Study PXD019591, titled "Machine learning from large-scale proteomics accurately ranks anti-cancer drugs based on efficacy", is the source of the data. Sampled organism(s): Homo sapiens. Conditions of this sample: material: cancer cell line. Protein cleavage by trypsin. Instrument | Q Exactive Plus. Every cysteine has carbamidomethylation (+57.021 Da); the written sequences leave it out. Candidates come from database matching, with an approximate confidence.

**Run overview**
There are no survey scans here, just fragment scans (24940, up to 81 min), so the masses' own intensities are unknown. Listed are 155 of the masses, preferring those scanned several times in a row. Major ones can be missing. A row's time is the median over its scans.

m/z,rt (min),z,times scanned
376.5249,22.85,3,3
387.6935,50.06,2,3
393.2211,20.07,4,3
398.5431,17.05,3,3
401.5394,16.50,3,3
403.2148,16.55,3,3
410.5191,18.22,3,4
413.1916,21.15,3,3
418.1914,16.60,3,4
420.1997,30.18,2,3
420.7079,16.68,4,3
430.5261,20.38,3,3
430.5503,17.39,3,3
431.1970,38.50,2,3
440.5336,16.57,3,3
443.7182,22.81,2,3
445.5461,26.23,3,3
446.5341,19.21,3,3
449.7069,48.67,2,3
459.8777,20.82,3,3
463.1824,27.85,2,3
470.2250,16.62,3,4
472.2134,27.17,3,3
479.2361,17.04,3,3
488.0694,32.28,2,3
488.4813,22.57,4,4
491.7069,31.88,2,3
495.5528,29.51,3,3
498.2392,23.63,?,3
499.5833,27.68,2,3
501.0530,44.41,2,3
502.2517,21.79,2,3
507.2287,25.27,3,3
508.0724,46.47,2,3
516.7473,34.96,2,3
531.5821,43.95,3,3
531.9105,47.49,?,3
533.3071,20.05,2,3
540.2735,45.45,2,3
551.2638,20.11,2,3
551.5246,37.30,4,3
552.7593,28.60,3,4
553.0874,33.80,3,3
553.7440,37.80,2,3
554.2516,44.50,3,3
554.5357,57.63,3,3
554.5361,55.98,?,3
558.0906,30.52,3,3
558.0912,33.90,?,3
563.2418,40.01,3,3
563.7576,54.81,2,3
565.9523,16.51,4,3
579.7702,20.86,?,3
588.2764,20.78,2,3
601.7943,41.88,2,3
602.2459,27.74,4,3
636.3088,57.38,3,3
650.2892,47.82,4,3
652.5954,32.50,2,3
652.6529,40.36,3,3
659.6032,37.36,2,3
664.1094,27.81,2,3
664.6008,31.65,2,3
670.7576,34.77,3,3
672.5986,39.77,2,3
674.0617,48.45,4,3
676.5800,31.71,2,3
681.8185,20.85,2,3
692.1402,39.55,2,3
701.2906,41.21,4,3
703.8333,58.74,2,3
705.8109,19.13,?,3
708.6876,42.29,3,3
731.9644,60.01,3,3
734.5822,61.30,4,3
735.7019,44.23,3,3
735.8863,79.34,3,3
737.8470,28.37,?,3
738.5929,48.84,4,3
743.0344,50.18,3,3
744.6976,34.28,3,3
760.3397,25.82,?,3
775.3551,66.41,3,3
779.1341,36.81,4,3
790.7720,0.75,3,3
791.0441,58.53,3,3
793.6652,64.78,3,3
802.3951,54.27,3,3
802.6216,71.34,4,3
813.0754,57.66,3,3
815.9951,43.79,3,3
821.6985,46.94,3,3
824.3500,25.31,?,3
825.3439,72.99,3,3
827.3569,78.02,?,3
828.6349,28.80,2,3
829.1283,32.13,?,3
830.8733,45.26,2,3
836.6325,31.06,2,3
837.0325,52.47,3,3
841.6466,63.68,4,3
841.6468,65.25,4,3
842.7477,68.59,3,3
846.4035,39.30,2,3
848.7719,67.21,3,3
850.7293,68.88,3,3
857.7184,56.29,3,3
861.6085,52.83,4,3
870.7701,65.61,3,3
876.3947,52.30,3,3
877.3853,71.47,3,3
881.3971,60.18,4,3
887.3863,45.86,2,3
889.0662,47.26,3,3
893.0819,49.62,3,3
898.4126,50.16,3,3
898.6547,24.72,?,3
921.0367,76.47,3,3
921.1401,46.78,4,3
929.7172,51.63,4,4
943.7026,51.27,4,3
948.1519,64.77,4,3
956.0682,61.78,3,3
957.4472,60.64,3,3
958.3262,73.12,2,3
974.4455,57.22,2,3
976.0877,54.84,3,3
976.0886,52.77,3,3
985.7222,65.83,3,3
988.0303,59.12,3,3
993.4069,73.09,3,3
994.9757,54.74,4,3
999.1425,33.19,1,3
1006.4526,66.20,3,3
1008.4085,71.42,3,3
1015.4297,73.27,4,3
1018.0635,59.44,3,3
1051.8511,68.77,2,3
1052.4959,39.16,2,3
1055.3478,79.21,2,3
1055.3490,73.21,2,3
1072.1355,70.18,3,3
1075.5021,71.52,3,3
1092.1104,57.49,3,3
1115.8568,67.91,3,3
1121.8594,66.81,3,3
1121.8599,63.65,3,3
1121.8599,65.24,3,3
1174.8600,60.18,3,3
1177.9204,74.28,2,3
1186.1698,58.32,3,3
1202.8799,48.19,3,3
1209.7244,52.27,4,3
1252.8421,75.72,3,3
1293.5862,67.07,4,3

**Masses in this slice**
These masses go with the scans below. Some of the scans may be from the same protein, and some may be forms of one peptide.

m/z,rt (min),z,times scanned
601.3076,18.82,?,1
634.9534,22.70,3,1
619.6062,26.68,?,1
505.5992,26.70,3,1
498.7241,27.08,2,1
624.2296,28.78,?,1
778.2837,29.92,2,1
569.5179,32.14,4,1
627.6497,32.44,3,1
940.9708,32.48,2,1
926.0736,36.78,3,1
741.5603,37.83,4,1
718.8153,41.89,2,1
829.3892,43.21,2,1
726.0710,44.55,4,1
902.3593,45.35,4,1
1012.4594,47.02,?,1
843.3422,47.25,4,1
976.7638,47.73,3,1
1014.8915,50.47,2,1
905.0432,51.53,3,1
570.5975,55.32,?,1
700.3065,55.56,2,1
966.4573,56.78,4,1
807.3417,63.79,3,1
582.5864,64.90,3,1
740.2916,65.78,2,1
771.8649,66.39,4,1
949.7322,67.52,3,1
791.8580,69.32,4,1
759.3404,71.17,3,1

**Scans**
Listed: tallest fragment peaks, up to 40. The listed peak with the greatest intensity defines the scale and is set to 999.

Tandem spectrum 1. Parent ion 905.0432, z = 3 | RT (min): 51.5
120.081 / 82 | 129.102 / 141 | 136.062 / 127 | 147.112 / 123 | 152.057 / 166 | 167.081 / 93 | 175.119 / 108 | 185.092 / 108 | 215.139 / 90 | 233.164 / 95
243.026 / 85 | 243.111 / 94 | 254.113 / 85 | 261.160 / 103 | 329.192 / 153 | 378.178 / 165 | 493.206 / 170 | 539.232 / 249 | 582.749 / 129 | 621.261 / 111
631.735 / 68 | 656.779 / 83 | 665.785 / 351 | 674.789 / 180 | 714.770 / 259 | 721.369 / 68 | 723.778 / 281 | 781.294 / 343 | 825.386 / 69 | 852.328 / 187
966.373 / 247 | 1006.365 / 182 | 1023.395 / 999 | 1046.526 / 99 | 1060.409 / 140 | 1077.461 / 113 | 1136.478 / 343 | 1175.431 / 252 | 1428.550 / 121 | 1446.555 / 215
Possible sequences: {"[Gln->pyro-Glu]-QQS[Phospho]PDADRVDSTTLLGNACQDCAK": 0.99}
Source protein: Protein FAM118A (FAM118A, Q9NWS6)
Assignments: 1023.395: y9; 1136.478: y10; 781.294: y6; 723.778: b13-H2O^2; 1175.431: b10; 539.232: b10-H3PO4^2; 966.373: y8; 1446.555: b13-H2O; 852.328: y7; 1006.365: y9-NH3; 493.206: y4; 378.178: y3; 129.102: y1-H2O; 1060.409: b9; 582.749: b11-H3PO4^2; 147.112: y1; 1077.461: b10-H3PO4; 621.261: y5; 215.139: internal TL; 825.386: b16-H3PO4^2; 631.735: b11^2

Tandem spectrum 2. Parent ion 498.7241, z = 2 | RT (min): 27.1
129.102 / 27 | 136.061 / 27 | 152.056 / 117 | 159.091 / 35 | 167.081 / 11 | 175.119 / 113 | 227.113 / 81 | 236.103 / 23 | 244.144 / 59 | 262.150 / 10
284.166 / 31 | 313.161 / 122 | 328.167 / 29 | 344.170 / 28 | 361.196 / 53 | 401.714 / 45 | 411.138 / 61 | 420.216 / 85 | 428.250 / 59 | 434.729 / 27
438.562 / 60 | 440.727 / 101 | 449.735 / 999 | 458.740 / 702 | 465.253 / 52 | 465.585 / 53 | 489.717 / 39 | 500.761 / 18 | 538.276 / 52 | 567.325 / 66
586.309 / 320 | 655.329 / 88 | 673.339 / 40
Possible sequences: {"SRS[Phospho]PQWR": 0.98}
Source protein: Serine/arginine repetitive matrix protein 2 (SRRM2, Q9UQ35)
Assignments: 449.735: p-H3PO4^2; 586.309: y4; 313.161: b3-H3PO4; 175.119: y1; 655.329: y5-H3PO4; 227.113: b2-NH3; 411.138: b3; 361.196: y2; 538.276: b5-H3PO4; 489.717: p-H2O^2; 159.091: W immonium; 328.167: y5-H3PO4^2; 344.170: y2-NH3

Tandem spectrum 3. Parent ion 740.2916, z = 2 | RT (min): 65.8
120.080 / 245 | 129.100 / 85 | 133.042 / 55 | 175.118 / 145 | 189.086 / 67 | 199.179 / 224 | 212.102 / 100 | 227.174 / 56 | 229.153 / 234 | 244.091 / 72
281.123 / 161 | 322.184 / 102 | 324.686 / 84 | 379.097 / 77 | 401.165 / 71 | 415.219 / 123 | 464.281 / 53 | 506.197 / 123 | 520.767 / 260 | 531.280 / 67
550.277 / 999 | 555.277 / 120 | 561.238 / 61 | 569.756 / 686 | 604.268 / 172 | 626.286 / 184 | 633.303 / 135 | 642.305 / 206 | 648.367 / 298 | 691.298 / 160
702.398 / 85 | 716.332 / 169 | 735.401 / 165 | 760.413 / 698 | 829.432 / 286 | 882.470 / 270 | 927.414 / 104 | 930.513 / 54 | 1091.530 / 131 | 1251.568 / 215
Possible sequences: {"SSS[Phospho]PNS[Phospho]PLPMFR": 0.95}
Source protein: C-myc promoter-binding protein (DENND4A, Q7Z401)
Assignments: 550.277: y4; 760.413: y6; 569.756: y9^2; 829.432: y7-H3PO4; 520.767: y9-H3PO4^2; 120.080: F immonium; 604.268: y10-H3PO4^2; 691.298: p-H3PO4^2; 175.118: y1; 415.219: y7-H3PO4^2; 927.414: y7; 322.184: y2; 212.102: internal PN; 379.097: internal S[Phospho]PN; 244.091: b3-H3PO4; 561.238: y9-NH3^2

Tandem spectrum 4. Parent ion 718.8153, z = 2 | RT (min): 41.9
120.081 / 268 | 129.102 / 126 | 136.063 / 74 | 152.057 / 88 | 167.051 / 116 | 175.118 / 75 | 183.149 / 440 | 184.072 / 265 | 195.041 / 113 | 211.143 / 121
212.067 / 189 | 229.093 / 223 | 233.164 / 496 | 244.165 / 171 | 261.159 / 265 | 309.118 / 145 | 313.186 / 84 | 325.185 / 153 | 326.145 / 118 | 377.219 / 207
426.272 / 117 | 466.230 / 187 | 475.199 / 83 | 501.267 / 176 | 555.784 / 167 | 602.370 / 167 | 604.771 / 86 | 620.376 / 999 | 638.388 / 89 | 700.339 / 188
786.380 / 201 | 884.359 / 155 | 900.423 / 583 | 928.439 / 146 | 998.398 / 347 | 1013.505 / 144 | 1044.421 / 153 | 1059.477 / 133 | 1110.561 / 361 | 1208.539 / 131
Possible sequences: {"NNPINACELS[Phospho]PK": 0.99}
Source protein: Centriolar coiled-coil protein of 110 kDa (CCP110, O43303)
Assignments: 900.423: y8-H3PO4; 1110.561: y10-H3PO4; 998.398: y8; 229.093: b2; 786.380: y7-H3PO4; 212.067: b2-NH3; 244.165: y2; 555.784: y10-H3PO4^2; 884.359: y7; 325.185: internal NPI; 309.118: b3-NH3; 1013.505: y9-H3PO4; 1208.539: y10; 129.102: y1-H2O; 326.145: b3; 426.272: y4-H3PO4; 604.771: y10^2; 313.186: y3-H3PO4

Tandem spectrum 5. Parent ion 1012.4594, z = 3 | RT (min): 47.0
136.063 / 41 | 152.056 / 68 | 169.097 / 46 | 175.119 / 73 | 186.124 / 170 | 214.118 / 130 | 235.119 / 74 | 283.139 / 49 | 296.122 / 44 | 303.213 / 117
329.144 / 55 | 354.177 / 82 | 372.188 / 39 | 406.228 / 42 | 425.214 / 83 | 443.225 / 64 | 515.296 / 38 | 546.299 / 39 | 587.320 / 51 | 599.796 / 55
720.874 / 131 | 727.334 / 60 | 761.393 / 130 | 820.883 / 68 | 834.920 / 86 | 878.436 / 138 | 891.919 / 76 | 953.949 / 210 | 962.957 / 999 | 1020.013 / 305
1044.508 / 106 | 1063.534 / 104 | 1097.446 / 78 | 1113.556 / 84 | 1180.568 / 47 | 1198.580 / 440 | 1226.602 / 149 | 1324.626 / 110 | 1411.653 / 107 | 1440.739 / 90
Possible sequences: {"NVDSS[Phospho]PETSPSVSPMPHSSSIANLQTASK": 0.65, "NVDS[Phospho]SPETSPSVSPMPHSSSIANLQTASK": 0.15, "NVDSSPETS[Phospho]PSVSPMPHSSSIANLQTASK": 0.05, "none of these": 0.15}
The peaks do not settle the modification site.
Source protein: DmX-like protein 2 (DMXL2, Q8TDJ6)
Assignments (first sequence): 1020.013: y20^2; 186.124: a2; 878.436: y17^2; 720.874: y14^2; 214.118: b2; 1063.534: y21^2; 1440.739: y14; 834.920: y16^2; 235.119: internal PH; 329.144: b3; 406.228: y4

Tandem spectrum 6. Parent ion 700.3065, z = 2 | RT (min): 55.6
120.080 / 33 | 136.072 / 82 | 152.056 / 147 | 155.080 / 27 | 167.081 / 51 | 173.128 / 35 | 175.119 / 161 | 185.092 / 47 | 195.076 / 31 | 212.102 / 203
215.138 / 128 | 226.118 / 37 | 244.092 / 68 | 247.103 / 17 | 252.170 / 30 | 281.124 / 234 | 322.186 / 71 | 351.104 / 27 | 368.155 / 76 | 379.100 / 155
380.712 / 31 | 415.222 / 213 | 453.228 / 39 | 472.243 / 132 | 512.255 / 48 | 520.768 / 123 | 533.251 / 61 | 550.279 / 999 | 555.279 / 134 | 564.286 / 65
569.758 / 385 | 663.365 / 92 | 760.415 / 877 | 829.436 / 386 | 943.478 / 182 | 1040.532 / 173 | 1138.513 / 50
Against scan 3, this peptide measures about 79.97 Da lighter. The peaks in common include scan 3's y1, y2, y4, y6 and y9^2.
Possible sequences: {"SSSPNS[Phospho]PLPMFR": 0.99}
Source protein: C-myc promoter-binding protein (DENND4A, Q7Z401)
Assignments: 550.279: y4; 760.415: y6; 829.436: y7-H3PO4; 569.758: y9^2; 415.222: y7-H3PO4^2; 212.102: internal PN; 943.478: y8-H3PO4; 1040.532: y9-H3PO4; 175.119: y1; 379.100: internal PNS[Phospho]; 472.243: y8-H3PO4^2; 520.768: y9-H3PO4^2; 663.365: y5; 322.186: y2; 244.092: b3-H2O; 564.286: y10-H3PO4^2; 533.251: y4-NH3; 167.081: internal SP-H2O; 1138.513: y9; 185.092: internal SP; 453.228: y3; 120.080: F immonium; 380.712: y6^2

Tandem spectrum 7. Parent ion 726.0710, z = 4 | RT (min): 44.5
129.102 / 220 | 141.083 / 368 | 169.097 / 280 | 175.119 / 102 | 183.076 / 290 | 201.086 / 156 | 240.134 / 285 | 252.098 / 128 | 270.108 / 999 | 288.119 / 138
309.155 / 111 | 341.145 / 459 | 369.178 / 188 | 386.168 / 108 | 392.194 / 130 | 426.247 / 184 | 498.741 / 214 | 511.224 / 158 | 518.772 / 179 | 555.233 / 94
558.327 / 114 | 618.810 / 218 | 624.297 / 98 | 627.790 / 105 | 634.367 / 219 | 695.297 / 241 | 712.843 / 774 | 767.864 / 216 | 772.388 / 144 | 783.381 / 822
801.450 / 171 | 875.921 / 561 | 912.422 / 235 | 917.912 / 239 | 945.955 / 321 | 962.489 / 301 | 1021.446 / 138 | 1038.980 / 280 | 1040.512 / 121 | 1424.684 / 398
Possible sequences: {"[Acetyl]-SASAPAAEGEGT[Phospho]PTQPASEKEPEMPGPR": 0.90}
Source protein: Protein DEK (DEK, P35659)
Assignments: 270.108: b3-H2O; 783.381: y7; 712.843: y13^2; 875.921: y16^2; 341.145: b4-H2O; 1424.684: y13; 945.955: y18-H3PO4^2; 183.076: b2-H2O; 240.134: internal APA; 169.097: internal AP; 1038.980: y20-H3PO4^2; 912.422: y8; 767.864: y14-H2O^2; 369.178: internal PAAE; 426.247: y4; 201.086: b2; 288.119: b3; 392.194: y7^2; 1040.512: y9; 175.119: y1

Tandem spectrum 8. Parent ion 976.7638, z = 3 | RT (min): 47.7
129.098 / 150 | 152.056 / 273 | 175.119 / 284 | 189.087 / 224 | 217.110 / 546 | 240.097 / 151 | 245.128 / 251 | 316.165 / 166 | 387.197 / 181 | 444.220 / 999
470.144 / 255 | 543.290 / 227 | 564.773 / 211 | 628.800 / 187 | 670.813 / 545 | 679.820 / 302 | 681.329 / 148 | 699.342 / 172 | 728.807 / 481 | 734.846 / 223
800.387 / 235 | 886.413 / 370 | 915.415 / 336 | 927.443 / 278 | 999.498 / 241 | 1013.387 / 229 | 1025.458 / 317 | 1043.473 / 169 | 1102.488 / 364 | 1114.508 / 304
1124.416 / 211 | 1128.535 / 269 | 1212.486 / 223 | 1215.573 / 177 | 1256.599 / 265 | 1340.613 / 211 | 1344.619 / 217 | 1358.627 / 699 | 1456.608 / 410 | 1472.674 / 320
Possible sequences: {"SEPVKEESSELEQPFAQDTS[Phospho]SVGPDR": 0.60, "SEPVKEESSELEQPFAQDTSS[Phospho]VGPDR": 0.35}
The peaks do not settle the modification site.
Source protein: Scaffold attachment factor B1 (SAFB, Q15424) (or a close relative)
Assignments (first sequence): 444.220: y4; 1358.627: y13-H3PO4; 728.807: y13^2; 1456.608: y13; 886.413: b8; 1102.488: b10; 915.415: y9-H3PO4; 1472.674: b13; 1114.508: y11-H3PO4; 679.820: y13-H3PO4^2; 175.119: y1; 245.128: internal PF; 800.387: y8-H3PO4; 1013.387: y9; 543.290: y5; 189.087: a2; 1212.486: y11; 1344.619: b12; 1124.416: y10-NH3; 387.197: y3; 1215.573: b11; 699.342: y7-H3PO4; 1043.473: y10-H3PO4; 316.165: internal PFA

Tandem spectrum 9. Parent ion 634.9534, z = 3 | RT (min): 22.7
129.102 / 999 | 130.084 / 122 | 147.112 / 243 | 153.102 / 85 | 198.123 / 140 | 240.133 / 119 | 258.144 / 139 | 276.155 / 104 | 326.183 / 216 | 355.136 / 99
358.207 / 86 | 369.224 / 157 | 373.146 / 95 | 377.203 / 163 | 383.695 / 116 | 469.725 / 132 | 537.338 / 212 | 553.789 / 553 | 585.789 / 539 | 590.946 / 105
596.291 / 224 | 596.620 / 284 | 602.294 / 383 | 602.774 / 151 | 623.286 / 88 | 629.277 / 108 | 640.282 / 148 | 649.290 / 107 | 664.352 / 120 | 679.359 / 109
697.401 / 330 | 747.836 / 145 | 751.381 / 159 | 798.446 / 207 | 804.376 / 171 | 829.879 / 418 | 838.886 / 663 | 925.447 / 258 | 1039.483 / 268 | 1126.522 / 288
Possible sequences: {"KS[Phospho]LGSSHSNSSSSSLTEK": 0.95}
Source protein: Protein FAM76B (FAM76B, Q5HYJ3)
Assignments: 129.102: y1-H2O; 838.886: y17-H3PO4^2; 829.879: b17-H3PO4^2; 602.294: p-H3PO4^3; 1126.522: y11; 1039.483: y10; 925.447: y9; 147.112: y1; 804.376: y16^2; 377.203: y3; 751.381: y7; 747.836: y15^2; 198.123: b2-H3PO4; 258.144: y2-H2O; 664.352: y6; 383.695: b8-H3PO4^2; 679.359: b7-H3PO4; 629.277: p-NH3^3; 276.155: y2; 623.286: y12-H2O^2

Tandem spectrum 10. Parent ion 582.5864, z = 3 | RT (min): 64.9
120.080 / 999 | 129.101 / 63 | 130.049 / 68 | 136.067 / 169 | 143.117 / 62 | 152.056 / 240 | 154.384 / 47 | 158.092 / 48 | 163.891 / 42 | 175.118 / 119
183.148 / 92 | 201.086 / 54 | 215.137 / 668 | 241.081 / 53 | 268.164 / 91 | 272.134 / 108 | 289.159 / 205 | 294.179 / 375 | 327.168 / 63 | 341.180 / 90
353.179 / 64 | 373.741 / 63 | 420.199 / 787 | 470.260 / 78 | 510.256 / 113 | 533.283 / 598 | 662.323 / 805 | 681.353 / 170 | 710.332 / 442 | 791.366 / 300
Possible sequences: {"T[Phospho]PLSEAEFEEIMNR": 0.95}
Source protein: Isoform 2 of Cleavage and polyadenylation specificity factor subunit 6 (CPSF6, Q16630-2) (or a close relative)
Assignments: 120.080: F immonium; 662.323: y5; 420.199: y3; 533.283: y4; 710.332: b7-H3PO4; 294.179: b3-H3PO4; 791.366: y6; 289.159: y2; 175.118: y1; 510.256: b5-H3PO4; 272.134: y2-NH3; 201.086: internal EA; 158.092: y1-NH3

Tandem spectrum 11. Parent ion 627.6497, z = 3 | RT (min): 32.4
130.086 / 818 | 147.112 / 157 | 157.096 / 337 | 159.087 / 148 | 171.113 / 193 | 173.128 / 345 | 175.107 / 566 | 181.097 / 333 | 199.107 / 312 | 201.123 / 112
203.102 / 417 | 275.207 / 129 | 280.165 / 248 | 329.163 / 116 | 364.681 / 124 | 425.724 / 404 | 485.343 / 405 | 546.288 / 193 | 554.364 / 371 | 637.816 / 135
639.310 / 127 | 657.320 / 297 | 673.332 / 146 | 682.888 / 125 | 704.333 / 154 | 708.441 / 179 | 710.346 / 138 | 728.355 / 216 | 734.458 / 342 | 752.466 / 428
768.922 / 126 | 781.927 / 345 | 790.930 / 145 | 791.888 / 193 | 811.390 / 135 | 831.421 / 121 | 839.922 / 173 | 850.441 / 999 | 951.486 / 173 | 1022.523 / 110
Possible sequences: {"TTPTVSSGQATPTS[Phospho]PIKK": 0.90}
Source protein: Protein phosphatase 1 regulatory subunit 12A (PPP1R12A, O14974)
Assignments: 850.441: y7; 130.086: y1-NH3; 175.107: a2; 752.466: y7-H3PO4; 203.102: b2; 485.343: y4; 425.724: y7^2; 554.364: y5-H3PO4; 173.128: internal TV-CO; 181.097: internal TP-H2O; 199.107: internal TP; 171.113: internal TP-CO; 951.486: y8; 839.922: y16^2; 147.112: y1; 704.333: internal PTS[Phospho]PIK; 790.930: y16-H3PO4^2; 275.207: y2; 639.310: y12-NH3^2; 201.123: internal TV; 1022.523: y9

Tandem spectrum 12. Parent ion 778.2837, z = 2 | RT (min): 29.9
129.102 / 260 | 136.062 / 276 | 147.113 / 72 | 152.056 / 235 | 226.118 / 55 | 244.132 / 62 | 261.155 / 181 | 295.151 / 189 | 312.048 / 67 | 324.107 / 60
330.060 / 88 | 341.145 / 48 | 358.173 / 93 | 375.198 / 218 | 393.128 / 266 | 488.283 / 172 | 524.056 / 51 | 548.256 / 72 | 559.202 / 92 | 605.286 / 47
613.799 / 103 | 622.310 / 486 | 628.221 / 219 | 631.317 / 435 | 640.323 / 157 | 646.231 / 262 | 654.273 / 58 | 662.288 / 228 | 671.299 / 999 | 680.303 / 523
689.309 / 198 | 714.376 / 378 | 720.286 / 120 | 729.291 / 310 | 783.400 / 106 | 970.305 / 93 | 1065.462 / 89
Possible sequences: {"S[Phospho]RS[Phospho]PSS[Phospho]PELNNK": 0.90, "S[Phospho]RS[Phospho]PS[Phospho]SPELNNK": 0.05}
The peaks do not settle the modification site.
Source protein: Serine/arginine repetitive matrix protein 2 (SRRM2, Q9UQ35)
Assignments (first sequence): 714.376: y6; 729.291: p-H3PO4^2; 393.128: b3-H3PO4; 129.102: y1-H2O; 375.198: y3; 261.155: y2; 488.283: y4; 783.400: y7-H3PO4; 358.173: y3-NH3; 970.305: b8-H3PO4; 1065.462: y9; 147.113: y1; 244.132: y2-NH3; 324.107: b2

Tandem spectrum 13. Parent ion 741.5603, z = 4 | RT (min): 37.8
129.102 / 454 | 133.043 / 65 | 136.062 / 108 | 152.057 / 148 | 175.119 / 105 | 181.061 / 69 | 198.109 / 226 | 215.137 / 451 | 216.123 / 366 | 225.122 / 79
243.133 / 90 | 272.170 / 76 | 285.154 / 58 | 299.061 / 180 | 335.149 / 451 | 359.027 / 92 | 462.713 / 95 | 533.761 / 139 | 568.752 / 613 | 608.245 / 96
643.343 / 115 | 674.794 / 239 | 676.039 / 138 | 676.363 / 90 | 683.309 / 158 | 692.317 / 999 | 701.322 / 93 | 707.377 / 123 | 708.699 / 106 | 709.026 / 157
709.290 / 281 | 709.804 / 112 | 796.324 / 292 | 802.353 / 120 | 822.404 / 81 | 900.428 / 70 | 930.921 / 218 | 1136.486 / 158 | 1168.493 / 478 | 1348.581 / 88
Possible sequences: {"ELSQCNCIDLSKS[Phospho]PDPDKSTGTDCR": 0.55, "ELSQCNCIDLS[Phospho]KSPDPDKSTGTDCR": 0.30}
The peaks do not settle the modification site.
Source protein: Terminal uridylyltransferase 4 (TUT4, Q5TAX3)
Assignments (first sequence): 568.752: y10^2; 215.137: a2; 335.149: y2; 796.324: y7; 709.290: y6; 674.794: y12^2; 930.921: y17-H3PO4^2; 1136.486: y10; 175.119: y1; 608.245: y5; 462.713: y8^2; 243.133: b2; 1348.581: y12; 225.122: b2-H2O; 133.043: C(cam) immonium

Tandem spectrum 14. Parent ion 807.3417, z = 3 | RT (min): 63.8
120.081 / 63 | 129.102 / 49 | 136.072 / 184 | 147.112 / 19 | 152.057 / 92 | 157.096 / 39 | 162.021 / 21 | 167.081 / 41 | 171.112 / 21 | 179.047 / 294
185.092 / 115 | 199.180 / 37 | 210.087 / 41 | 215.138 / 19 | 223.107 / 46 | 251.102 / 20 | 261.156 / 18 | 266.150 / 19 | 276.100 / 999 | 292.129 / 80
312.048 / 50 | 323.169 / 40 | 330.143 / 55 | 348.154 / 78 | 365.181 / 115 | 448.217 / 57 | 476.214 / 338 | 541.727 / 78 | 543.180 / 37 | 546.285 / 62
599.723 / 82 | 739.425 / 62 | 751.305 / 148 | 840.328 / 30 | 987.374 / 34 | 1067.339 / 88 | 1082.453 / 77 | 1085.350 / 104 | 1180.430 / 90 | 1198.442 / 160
Possible sequences: {"ESSHNS[Phospho]SFELIGSTIPSYQPC": 0.35, "ESSHNSS[Phospho]FELIGSTIPSYQPC": 0.30, "ESS[Phospho]HNSSFELIGSTIPSYQPC": 0.15, "ES[Phospho]SHNSSFELIGSTIPSYQPC": 0.10}
The peaks do not settle the modification site.
Source protein: Claspin (CLSPN, Q9HAW4)
Assignments (first sequence): 276.100: y2; 476.214: internal PSYQ; 179.047: y1; 1198.442: b10; 751.305: y6; 185.092: internal PS; 1085.350: b9; 1180.430: b10-H2O; 1067.339: b9-H2O; 599.723: b10^2; 292.129: internal YQ; 348.154: internal PSY; 120.081: F immonium; 330.143: internal PSY-H2O; 223.107: internal SY-CO; 167.081: internal PS-H2O; 157.096: internal PS-CO; 543.180: b9^2; 987.374: b9-H3PO4; 171.112: internal IG; 251.102: internal SY; 215.138: internal TI

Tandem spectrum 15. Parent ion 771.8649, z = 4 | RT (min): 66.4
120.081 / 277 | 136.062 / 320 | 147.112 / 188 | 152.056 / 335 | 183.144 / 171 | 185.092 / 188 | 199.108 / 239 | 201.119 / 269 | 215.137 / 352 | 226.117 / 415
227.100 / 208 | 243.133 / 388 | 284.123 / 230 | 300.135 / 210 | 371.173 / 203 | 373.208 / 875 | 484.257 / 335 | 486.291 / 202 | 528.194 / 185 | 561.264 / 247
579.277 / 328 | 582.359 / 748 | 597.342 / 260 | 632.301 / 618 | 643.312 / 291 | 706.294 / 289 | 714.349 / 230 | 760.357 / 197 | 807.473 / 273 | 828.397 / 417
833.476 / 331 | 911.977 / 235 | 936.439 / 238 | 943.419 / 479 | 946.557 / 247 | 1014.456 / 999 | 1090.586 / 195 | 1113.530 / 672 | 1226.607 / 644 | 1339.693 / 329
Possible sequences: {"TTPPEAAQNGQS[Phospho]PMAALILVADNAGGSHASK": 0.45, "TT[Phospho]PPEAAQNGQSPMAALILVADNAGGSHASK": 0.40, "T[Phospho]TPPEAAQNGQSPMAALILVADNAGGSHASK": 0.05}
The peaks do not settle the modification site.
Source protein: Interferon regulatory factor 2-binding protein 2 (IRF2BP2, Q7Z5L9)
Assignments (first sequence): 1014.456: y11; 1113.530: y12; 1226.607: y13; 943.419: y10; 828.397: y9; 484.257: internal PMAAL; 1339.693: y14; 579.277: b6-H2O; 643.312: y7; 597.342: internal PMAALI; 911.977: y19^2; 714.349: y8; 300.135: internal PMA; 371.173: internal PMAA; 185.092: b2-H2O; 147.112: y1

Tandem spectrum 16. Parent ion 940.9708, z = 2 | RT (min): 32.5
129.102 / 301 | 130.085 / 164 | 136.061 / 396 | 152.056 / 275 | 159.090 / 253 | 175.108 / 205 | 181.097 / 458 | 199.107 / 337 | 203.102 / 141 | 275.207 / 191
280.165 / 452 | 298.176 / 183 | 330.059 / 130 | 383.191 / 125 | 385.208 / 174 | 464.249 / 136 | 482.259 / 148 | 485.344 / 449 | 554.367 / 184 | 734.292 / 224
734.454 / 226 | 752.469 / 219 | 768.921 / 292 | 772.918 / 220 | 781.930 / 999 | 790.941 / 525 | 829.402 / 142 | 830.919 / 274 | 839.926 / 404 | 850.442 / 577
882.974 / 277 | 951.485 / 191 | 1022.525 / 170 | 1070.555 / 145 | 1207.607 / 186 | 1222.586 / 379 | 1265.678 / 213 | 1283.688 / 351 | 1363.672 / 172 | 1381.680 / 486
The same neutral mass as scan 11, at another charge and at about the same time. Recurring here: scan 11's b2, y2, y4, y7, y8, y9 and y16^2.
Possible sequences: {"TTPTVSSGQATPTS[Phospho]PIKK": 0.98}
Source protein: Protein phosphatase 1 regulatory subunit 12A (PPP1R12A, O14974)
Assignments: 850.442: y7; 790.941: y16-H3PO4^2; 1381.680: y13; 181.097: internal TP-H2O; 280.165: internal PTV-H2O; 485.344: y4; 839.926: y16^2; 1283.688: y13-H3PO4; 199.107: internal TP; 129.102: y1-H2O; 830.919: y16-H2O^2; 752.469: y7-H3PO4; 175.108: a2; 951.485: y8; 275.207: y2; 1207.607: y11; 554.367: y5-H3PO4; 298.176: internal PTV; 385.208: internal PTVS; 1363.672: y13-H2O; 1022.525: y9; 130.085: y1-NH3; 482.259: b5-H2O; 203.102: b2; 383.191: b4-H2O

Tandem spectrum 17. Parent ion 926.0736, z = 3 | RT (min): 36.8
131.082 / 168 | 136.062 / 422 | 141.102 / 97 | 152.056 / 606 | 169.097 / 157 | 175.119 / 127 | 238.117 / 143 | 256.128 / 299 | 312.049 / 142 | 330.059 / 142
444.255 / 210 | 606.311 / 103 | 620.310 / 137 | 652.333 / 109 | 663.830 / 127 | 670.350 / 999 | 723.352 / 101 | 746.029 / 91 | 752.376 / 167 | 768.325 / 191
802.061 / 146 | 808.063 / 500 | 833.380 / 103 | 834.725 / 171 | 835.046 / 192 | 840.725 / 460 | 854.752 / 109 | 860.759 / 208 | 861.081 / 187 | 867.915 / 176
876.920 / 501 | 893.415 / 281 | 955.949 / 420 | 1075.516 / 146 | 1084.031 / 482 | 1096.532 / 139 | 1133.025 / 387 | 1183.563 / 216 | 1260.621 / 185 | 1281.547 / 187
Possible sequences: {"SAPASPNHAGVLSAHSSGAQT[Phospho]PES[Phospho]LSR": 0.40, "SAPASPNHAGVLSAHSSGAQT[Phospho]PESLS[Phospho]R": 0.35, "none of these": 0.25}
The peaks do not settle the modification site.
Source protein: Forkhead box protein K2 (FOXK2, Q01167), if the peptide is right
Assignments (first sequence): 670.350: y6-H3PO4; 955.949: b21-H3PO4^2; 1133.025: y22-H3PO4^2; 256.128: b3; 893.415: p-H3PO4^3; 444.255: y4-H3PO4; 768.325: y6; 1281.547: y12-H3PO4; 1260.621: b14; 131.082: a2; 238.117: b3-H2O; 175.119: y1; 833.380: b9

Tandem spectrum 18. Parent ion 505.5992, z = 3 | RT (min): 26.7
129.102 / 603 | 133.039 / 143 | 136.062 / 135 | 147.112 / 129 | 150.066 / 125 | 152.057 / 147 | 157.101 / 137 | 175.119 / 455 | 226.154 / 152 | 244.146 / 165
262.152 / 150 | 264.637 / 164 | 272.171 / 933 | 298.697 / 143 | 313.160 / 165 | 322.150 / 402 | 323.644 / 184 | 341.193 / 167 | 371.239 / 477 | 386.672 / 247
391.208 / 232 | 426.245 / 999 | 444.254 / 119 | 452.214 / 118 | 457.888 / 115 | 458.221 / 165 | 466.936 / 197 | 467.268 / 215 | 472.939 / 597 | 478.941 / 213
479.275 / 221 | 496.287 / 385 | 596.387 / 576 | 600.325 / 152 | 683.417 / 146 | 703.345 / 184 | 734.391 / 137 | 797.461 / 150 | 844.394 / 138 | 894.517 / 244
Possible sequences: {"RSS[Phospho]LPPNSPKPVR": 0.75, "RS[Phospho]SLPPNSPKPVR": 0.25}
The peaks do not settle the modification site.
Source protein: C-myc promoter-binding protein (DENND4A, Q7Z401)
Assignments (first sequence): 426.245: b4-H3PO4; 472.939: p-H3PO4^3; 596.387: y5; 371.239: y3; 175.119: y1; 496.287: y9^2; 894.517: y8; 313.160: b3-H3PO4; 226.154: internal PK; 797.461: y7; 262.152: b5-H3PO4^2; 683.417: y6; 298.697: y5^2; 734.391: b7-H3PO4

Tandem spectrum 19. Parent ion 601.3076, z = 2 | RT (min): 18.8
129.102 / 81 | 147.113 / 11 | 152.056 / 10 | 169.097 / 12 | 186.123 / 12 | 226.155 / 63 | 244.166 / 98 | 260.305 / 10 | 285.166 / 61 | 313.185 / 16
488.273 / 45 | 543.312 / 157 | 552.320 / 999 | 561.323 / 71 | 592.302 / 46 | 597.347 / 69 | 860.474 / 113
Possible sequences: {"AGRPSKPPS[Phospho]PK": 0.99}
Source protein: TBC1 domain family member 14 (TBC1D14, Q9P2M4)
Assignments: 552.320: p-H3PO4^2; 860.474: b9-H3PO4; 244.166: y2; 129.102: y1-H2O; 597.347: b6; 226.155: y2-H2O; 285.166: b3; 592.302: p-H2O^2; 313.185: y3-H3PO4; 147.113: y1

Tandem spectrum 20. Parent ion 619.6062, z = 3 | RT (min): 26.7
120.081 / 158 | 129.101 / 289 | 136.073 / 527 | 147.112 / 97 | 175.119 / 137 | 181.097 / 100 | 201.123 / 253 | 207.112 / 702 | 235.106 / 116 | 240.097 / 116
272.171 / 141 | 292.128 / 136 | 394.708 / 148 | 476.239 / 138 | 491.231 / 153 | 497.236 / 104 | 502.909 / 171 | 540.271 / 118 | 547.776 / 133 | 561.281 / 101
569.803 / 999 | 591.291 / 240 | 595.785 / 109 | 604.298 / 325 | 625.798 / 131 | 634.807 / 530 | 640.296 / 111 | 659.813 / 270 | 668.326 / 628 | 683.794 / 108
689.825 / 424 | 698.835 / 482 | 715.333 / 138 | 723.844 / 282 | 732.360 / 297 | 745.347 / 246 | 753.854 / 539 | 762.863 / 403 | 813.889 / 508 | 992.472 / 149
Possible sequences: {"SFQQSSLSRDS[Phospho]QGHGR": 0.55, "SFQQSSLS[Phospho]RDSQGHGR": 0.30, "none of these": 0.15}
The peaks do not settle the modification site.
Source protein: Matrin-3 (MATR3, P43243)
Assignments (first sequence): 207.112: a2; 634.807: y12-H3PO4^2; 698.835: y13-H3PO4^2; 762.863: y14-H3PO4^2; 591.291: y11-H3PO4^2; 120.081: F immonium; 491.231: b4; 175.119: y1; 547.776: y10-H3PO4^2; 235.106: b2; 683.794: y12^2

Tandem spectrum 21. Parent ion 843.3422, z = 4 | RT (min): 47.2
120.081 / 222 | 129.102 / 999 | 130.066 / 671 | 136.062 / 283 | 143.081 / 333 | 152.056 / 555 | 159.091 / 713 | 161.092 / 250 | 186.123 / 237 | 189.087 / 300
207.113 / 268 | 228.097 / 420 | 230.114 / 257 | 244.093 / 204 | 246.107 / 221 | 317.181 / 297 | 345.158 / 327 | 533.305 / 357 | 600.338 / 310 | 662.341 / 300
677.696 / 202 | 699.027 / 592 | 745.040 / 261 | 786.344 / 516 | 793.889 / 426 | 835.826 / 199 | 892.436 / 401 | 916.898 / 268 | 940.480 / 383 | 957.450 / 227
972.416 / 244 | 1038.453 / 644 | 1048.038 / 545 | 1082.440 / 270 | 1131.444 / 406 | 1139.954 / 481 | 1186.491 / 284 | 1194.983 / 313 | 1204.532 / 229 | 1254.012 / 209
Possible sequences: {"STGVSFWTQDSDENEQEQQS[Phospho]DTEEGSNKK": 0.85, "none of these": 0.15}
Source protein: Protein phosphatase 1 regulatory subunit 12A (PPP1R12A, O14974)
Assignments: 129.102: y1-H2O; 159.091: W immonium; 1139.954: y20-H3PO4^2; 228.097: b3-H2O; 1131.444: y19^2; 892.436: y8; 533.305: y5; 662.341: y6; 189.087: b2; 1082.440: y19-H3PO4^2; 916.898: y16-H3PO4^2; 161.092: a2; 1204.532: y11-H3PO4; 120.081: F immonium; 246.107: b3; 835.826: y14-NH3^2

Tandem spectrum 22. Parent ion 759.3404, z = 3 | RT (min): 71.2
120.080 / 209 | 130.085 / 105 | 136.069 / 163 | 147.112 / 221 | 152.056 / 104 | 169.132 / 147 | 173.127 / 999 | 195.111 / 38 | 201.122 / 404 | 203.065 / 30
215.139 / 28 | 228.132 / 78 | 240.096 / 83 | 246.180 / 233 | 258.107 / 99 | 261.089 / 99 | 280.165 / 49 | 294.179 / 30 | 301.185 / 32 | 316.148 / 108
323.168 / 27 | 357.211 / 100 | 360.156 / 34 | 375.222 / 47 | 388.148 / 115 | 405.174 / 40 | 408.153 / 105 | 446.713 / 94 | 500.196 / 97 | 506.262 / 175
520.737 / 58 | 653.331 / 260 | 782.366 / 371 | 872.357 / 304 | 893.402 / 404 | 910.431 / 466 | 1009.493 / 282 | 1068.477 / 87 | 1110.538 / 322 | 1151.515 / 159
Possible sequences: {"SLDSDLS[Phospho]DGPVTVQEFMEVK": 0.55, "SLDS[Phospho]DLSDGPVTVQEFMEVK": 0.40}
The peaks do not settle the modification site.
Source protein: ARF GTPase-activating protein GIT2 (GIT2, Q14161)
Assignments (first sequence): 173.127: a2; 910.431: y7; 201.122: b2; 893.402: y7-NH3; 782.366: y6; 1110.538: y9; 872.357: b9-H3PO4; 1009.493: y8; 653.331: y5; 246.180: y2; 147.112: y1; 120.080: F immonium; 506.262: y4; 316.148: b3; 130.085: y1-NH3; 357.211: y3-H2O; 258.107: internal QE; 261.089: internal ME; 500.196: b5-H2O; 446.713: y7-H2O^2; 1068.477: b11-H3PO4; 240.096: internal QE-H2O; 228.132: internal VQ; 375.222: y3; 405.174: internal QEF; 360.156: internal MEV; 203.065: internal DS

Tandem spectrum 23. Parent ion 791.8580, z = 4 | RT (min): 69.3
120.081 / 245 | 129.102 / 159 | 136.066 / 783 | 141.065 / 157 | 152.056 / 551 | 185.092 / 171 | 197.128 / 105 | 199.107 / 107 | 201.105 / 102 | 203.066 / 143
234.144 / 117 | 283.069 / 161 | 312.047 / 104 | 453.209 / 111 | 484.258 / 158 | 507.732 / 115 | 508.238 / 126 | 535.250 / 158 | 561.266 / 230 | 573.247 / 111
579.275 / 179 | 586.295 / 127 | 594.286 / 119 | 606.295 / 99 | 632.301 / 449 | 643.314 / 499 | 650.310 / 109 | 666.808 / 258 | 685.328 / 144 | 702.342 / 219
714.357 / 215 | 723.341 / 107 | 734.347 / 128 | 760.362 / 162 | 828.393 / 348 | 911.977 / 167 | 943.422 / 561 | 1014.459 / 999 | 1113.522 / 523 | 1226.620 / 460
Possible sequences: {"TT[Phospho]PPEAAQNGQS[Phospho]PMAALILVADNAGGSHASK": 0.80, "T[Phospho]TPPEAAQNGQS[Phospho]PMAALILVADNAGGSHASK": 0.10}
The peaks do not settle the modification site.
Source protein: Interferon regulatory factor 2-binding protein 2 (IRF2BP2, Q7Z5L9)
Assignments (first sequence): 1014.459: y11; 943.422: y10; 1113.522: y12; 643.314: y7; 1226.620: y13; 828.393: y9; 714.357: y8; 579.275: b6-H3PO4; 185.092: b2-H3PO4; 911.977: y19^2; 283.069: b2; 129.102: y1-H2O; 484.258: internal PMAAL; 586.295: y6; 508.238: b5-H3PO4; 594.286: internal PPEAAQ; 234.144: y2; 507.732: y11^2; 650.310: b7-H3PO4

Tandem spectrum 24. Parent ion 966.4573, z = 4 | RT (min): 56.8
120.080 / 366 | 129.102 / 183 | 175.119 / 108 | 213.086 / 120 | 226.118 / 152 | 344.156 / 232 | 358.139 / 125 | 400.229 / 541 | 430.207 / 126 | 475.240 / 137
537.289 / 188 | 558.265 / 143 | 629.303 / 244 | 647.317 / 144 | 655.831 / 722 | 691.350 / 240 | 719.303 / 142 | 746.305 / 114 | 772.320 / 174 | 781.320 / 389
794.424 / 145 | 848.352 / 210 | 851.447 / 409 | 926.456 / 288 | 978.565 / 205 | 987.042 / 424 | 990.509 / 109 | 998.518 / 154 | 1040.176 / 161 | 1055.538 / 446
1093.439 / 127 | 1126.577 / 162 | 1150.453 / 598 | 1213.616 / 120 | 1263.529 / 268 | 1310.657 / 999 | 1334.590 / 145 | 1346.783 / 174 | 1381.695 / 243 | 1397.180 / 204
Possible sequences: none found

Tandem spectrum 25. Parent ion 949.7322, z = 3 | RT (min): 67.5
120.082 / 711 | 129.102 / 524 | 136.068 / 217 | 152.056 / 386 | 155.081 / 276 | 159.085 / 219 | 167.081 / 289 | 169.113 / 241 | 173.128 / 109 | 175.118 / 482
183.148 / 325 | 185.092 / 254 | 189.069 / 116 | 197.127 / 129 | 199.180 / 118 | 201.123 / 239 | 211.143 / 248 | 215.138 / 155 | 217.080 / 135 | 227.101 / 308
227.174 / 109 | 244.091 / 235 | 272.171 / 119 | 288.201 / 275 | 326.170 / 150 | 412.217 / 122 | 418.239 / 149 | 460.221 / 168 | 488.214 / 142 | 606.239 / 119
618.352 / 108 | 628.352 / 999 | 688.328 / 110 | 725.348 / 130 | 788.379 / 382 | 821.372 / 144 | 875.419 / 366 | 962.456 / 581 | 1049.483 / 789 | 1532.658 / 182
Possible sequences: {"GMEGLISPT[Phospho]EAMGNSN[Deamidated]GASSSCPGWLR": 0.60, "GMEGLISPT[Phospho]EAMGN[Deamidated]SNGASSSCPGWLR": 0.10, "GMEGLISPTEAMGNS[Phospho]NGASSSCPGWLR via the M+1 peak": 0.10, "none of these": 0.20}
Source protein: Serine/threonine-protein kinase Nek9 (NEK9, Q8TD19), if the peptide is right
Assignments (first sequence): 628.352: y5; 1049.483: y9; 962.456: y8; 175.118: y1; 788.379: y6; 875.419: y7; 167.081: internal SP-H2O; 155.081: internal PG; 288.201: y2; 185.092: internal SP; 201.123: internal IS; 244.091: internal N[Deamidated]GA; 1532.658: y15-H2O; 460.221: a5; 488.214: b5; 199.180: internal LI-CO; 189.069: b2; 688.328: b7; 173.128: internal IS-CO; 227.174: internal LI

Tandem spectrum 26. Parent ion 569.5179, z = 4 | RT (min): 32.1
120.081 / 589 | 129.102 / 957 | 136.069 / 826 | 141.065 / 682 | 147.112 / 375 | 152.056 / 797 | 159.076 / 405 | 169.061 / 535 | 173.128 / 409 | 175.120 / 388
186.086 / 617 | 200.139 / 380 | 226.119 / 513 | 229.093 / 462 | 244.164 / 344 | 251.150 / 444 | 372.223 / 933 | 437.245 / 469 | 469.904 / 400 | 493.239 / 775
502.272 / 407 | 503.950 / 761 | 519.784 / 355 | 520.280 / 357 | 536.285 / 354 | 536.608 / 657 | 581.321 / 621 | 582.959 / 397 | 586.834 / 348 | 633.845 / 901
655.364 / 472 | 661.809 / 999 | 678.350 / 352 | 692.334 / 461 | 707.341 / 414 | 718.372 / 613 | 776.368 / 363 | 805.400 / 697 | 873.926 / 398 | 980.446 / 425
Possible sequences: {"ANNIHSS[Phospho]PSFTHLDKSSPQK": 0.30, "ANNIHSSPS[Phospho]FTHLDKSSPQK": 0.10, "ANNIHS[Phospho]SPSFTHLDKSSPQK": 0.05, "ANNIHSSPSFTHLDKSS[Phospho]PQK": 0.05, "none of these": 0.50}
The peaks do not settle the modification site.
Source protein: Microcephalin (MCPH1, Q8NEM0), if the peptide is right
Assignments (first sequence): 129.102: y1-H2O; 372.223: y3; 186.086: b2; 120.081: F immonium; 169.061: b2-NH3; 147.112: y1; 520.280: y9^2

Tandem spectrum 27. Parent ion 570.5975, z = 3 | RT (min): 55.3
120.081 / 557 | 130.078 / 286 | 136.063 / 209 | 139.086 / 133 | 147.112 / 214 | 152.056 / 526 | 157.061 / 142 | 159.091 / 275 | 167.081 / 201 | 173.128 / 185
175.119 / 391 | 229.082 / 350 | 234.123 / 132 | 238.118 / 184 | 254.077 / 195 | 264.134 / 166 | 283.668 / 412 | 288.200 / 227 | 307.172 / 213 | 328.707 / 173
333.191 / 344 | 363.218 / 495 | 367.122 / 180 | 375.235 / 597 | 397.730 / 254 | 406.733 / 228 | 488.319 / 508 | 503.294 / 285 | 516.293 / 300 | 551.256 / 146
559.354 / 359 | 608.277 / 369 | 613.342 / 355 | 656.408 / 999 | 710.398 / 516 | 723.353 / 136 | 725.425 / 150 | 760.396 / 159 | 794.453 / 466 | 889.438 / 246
Possible sequences: {"ISNLS[Phospho]PEEEQGLWK": 0.80, "IS[Phospho]NLSPEEEQGLWK": 0.10}
The peaks do not settle the modification site.
Source protein: Protein FAM76B (FAM76B, Q5HYJ3)
Assignments (first sequence): 333.191: y2; 503.294: y4; 159.091: W immonium; 889.438: y7; 147.112: y1; 173.128: a2; 760.396: y6

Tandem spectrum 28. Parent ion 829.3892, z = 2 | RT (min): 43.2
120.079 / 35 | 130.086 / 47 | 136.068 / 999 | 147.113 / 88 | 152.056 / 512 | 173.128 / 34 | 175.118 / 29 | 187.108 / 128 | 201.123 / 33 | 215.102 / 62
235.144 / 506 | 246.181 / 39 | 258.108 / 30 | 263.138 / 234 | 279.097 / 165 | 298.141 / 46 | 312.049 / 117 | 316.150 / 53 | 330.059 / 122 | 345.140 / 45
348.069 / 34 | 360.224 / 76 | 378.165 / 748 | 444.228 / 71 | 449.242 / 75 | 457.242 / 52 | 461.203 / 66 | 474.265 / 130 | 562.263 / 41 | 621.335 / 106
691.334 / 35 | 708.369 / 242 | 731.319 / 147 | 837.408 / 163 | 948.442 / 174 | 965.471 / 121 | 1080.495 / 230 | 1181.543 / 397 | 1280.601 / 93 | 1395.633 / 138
Possible sequences: {"YVDVIS[Phospho]EEEAAPKK": 0.25, "none of these": 0.75}
Source protein: SAM domain-containing protein SAMSN-1 (SAMSN1, Q9NSI8), if the peptide is right
Assignments: 378.165: b3; 235.144: a2; 1181.543: y10; 263.138: b2; 1395.633: y12; 1280.601: y11; 147.113: y1; 130.086: y1-NH3

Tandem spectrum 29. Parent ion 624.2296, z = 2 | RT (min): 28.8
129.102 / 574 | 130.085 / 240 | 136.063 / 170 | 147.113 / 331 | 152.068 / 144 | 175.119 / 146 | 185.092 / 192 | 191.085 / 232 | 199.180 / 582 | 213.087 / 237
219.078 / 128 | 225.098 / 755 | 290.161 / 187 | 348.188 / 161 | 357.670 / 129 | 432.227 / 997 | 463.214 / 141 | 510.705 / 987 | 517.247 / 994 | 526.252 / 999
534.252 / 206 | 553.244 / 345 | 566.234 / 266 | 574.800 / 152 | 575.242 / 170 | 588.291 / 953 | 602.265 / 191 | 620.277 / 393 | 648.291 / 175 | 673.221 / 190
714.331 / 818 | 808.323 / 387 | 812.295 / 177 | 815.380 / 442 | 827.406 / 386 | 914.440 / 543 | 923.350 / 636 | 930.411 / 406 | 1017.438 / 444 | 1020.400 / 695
Possible sequences: {"HSLS[Phospho]GSS[Phospho]PGMK": 0.55, "HSLS[Phospho]GS[Phospho]SPGMK": 0.15, "HSLSGS[Phospho]S[Phospho]PGMK": 0.15, "MSDTGS[Phospho]PGMQR via the M+1 peak": 0.15}
Source protein: Serine/arginine repetitive matrix protein 2 (SRRM2, Q9UQ35)
Assignments (first sequence): 432.227: y4; 588.291: y6-H3PO4; 225.098: b2; 129.102: y1-H2O; 147.113: y1; 130.085: y1-NH3; 812.295: y8-H3PO4; 575.242: p-H3PO4^2

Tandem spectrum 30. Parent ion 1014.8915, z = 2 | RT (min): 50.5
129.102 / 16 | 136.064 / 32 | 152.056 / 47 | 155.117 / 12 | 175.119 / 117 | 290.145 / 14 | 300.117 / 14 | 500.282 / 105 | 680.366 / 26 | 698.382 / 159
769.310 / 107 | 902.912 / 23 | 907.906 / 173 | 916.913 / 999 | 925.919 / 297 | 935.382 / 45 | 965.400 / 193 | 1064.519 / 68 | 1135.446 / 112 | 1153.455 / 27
Possible sequences: {"MSCFSRPS[Phospho]MS[Phospho]PTPLDR": 0.50, "MSCFSRPSMS[Phospho]PT[Phospho]PLDR": 0.20, "MSCFSRPS[Phospho]MSPT[Phospho]PLDR": 0.15, "none of these": 0.15}
The peaks do not settle the modification site.
Source protein: Serine/arginine repetitive matrix protein 2 (SRRM2, Q9UQ35)
Assignments (first sequence): 698.382: y6; 175.119: y1; 769.310: b6; 500.282: y4; 935.382: b8-H3PO4; 680.366: y6-H2O; 290.145: y2

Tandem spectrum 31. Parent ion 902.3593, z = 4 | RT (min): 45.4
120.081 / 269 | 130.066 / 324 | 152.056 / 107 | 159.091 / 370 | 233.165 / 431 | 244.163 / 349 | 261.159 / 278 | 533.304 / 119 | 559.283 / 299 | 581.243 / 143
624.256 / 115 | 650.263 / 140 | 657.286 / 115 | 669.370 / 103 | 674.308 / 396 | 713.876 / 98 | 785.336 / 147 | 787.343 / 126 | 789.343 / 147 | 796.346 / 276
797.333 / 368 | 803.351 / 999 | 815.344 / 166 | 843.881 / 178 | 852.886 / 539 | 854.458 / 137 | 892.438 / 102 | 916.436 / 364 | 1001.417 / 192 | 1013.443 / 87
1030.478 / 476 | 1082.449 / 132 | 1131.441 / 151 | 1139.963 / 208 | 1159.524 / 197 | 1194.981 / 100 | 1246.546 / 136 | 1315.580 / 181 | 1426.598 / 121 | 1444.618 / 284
Possible sequences: {"RS[Phospho]TGVSFWTQDSDENEQEQQS[Phospho]DTEEGSNKK": 0.30, "RST[Phospho]GVSFWTQDSDENEQEQQS[Phospho]DTEEGSNKK": 0.15, "RS[Phospho]TGVSFWTQDS[Phospho]DENEQEQQSDTEEGSNKK": 0.10, "none of these": 0.45}
The peaks do not settle the modification site.
Source protein: Protein phosphatase 1 regulatory subunit 12A (PPP1R12A, O14974), if the peptide is right
Assignments (first sequence): 159.091: W immonium; 797.333: b7-H2O; 120.081: F immonium; 1139.963: y20-H3PO4^2; 1001.417: b8; 815.344: b7; 1131.441: y19^2; 581.243: b5; 650.263: b6-H2O; 1082.449: y19-H3PO4^2; 533.304: y5; 892.438: y8

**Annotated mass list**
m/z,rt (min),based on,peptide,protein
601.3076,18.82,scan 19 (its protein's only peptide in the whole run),AGRPSKPPS[Phospho]PK,TBC1D14 (rests on one peptide)
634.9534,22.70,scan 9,KS[Phospho]LGSSHSNSSSSSLTEK,FAM76B
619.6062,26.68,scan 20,SFQQSSLSRDS[Phospho]QGHGR (site uncertain),MATR3
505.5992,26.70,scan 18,RSS[Phospho]LPPNSPKPVR (site uncertain),DENND4A
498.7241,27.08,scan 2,SRS[Phospho]PQWR,SRRM2
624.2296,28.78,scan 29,HSLS[Phospho]GSS[Phospho]PGMK (modification uncertain),SRRM2
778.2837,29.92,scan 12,S[Phospho]RS[Phospho]PSS[Phospho]PELNNK (site uncertain),SRRM2
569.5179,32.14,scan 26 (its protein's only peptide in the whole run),ANNIHSS[Phospho]PSFTHLDKSSPQK (only a guess),"MCPH1, if the peptide is right (rests on one peptide)"
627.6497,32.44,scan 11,TTPTVSSGQATPTS[Phospho]PIKK,PPP1R12A
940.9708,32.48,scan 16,TTPTVSSGQATPTS[Phospho]PIKK,PPP1R12A
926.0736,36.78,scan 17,SAPASPNHAGVLSAHSSGAQT[Phospho]PES[Phospho]LSR (only a guess),"FOXK2, if the peptide is right"
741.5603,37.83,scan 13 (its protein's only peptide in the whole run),ELSQCNCIDLSKS[Phospho]PDPDKSTGTDCR (site uncertain),TUT4 (rests on one peptide)
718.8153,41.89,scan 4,NNPINACELS[Phospho]PK,CCP110
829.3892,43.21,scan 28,YVDVIS[Phospho]EEEAAPKK (only a guess),"SAMSN1, if the peptide is right"
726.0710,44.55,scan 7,[Acetyl]-SASAPAAEGEGT[Phospho]PTQPASEKEPEMPGPR,DEK
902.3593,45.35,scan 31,RS[Phospho]TGVSFWTQDSDENEQEQQS[Phospho]DTEEGSNKK (only a guess),"PPP1R12A, if the peptide is right"
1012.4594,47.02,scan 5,NVDSS[Phospho]PETSPSVSPMPHSSSIANLQTASK (site uncertain),DMXL2
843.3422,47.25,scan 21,STGVSFWTQDSDENEQEQQS[Phospho]DTEEGSNKK,PPP1R12A
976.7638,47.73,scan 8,SEPVKEESSELEQPFAQDTS[Phospho]SVGPDR (site uncertain),SAFB (or a close relative)
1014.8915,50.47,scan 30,MSCFSRPS[Phospho]MS[Phospho]PTPLDR (site uncertain),SRRM2
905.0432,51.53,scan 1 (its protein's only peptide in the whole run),[Gln->pyro-Glu]-QQS[Phospho]PDADRVDSTTLLGNACQDCAK,FAM118A (rests on one peptide)
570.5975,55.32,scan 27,ISNLS[Phospho]PEEEQGLWK (site uncertain),FAM76B
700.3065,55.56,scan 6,SSSPNS[Phospho]PLPMFR,DENND4A
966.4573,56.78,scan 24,unlabelled,-
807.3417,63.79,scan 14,ESSHNS[Phospho]SFELIGSTIPSYQPC (site uncertain),CLSPN
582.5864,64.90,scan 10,T[Phospho]PLSEAEFEEIMNR,CPSF6 (or a close relative)
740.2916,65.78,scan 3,SSS[Phospho]PNS[Phospho]PLPMFR,DENND4A
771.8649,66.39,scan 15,TTPPEAAQNGQS[Phospho]PMAALILVADNAGGSHASK (site uncertain),IRF2BP2
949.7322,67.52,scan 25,GMEGLISPT[Phospho]EAMGNSN[Deamidated]GASSSCPGWLR (uncertain),"NEK9, if the peptide is right"
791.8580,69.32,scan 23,TT[Phospho]PPEAAQNGQS[Phospho]PMAALILVADNAGGSHASK (site uncertain),IRF2BP2
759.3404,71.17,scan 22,SLDSDLS[Phospho]DGPVTVQEFMEVK (site uncertain),GIT2

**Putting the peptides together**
- Scans 2, 12, 29 and 30: 4 peptides of Serine/arginine repetitive matrix protein 2 (SRRM2, Q9UQ35). These scans cover residues 508-514, 1457-1467, 1497-1508 and 2114-2129 of its 2752 residues.
- Scans 3, 6 and 18: 2 peptides of C-myc promoter-binding protein (DENND4A, Q7Z401). These scans cover residues 726-737 and 1249-1261 of its 1863 residues.
- Scans 9 and 27: 2 peptides of Protein FAM76B (FAM76B, Q5HYJ3). These scans cover residues 147-164 and 189-202 of its 339 residues.
- Scans 11, 16 and 21: 2 peptides of Protein phosphatase 1 regulatory subunit 12A (PPP1R12A, O14974). These scans cover residues 396-413 and 852-880 of its 1030 residues. Scan 31 may belong here too.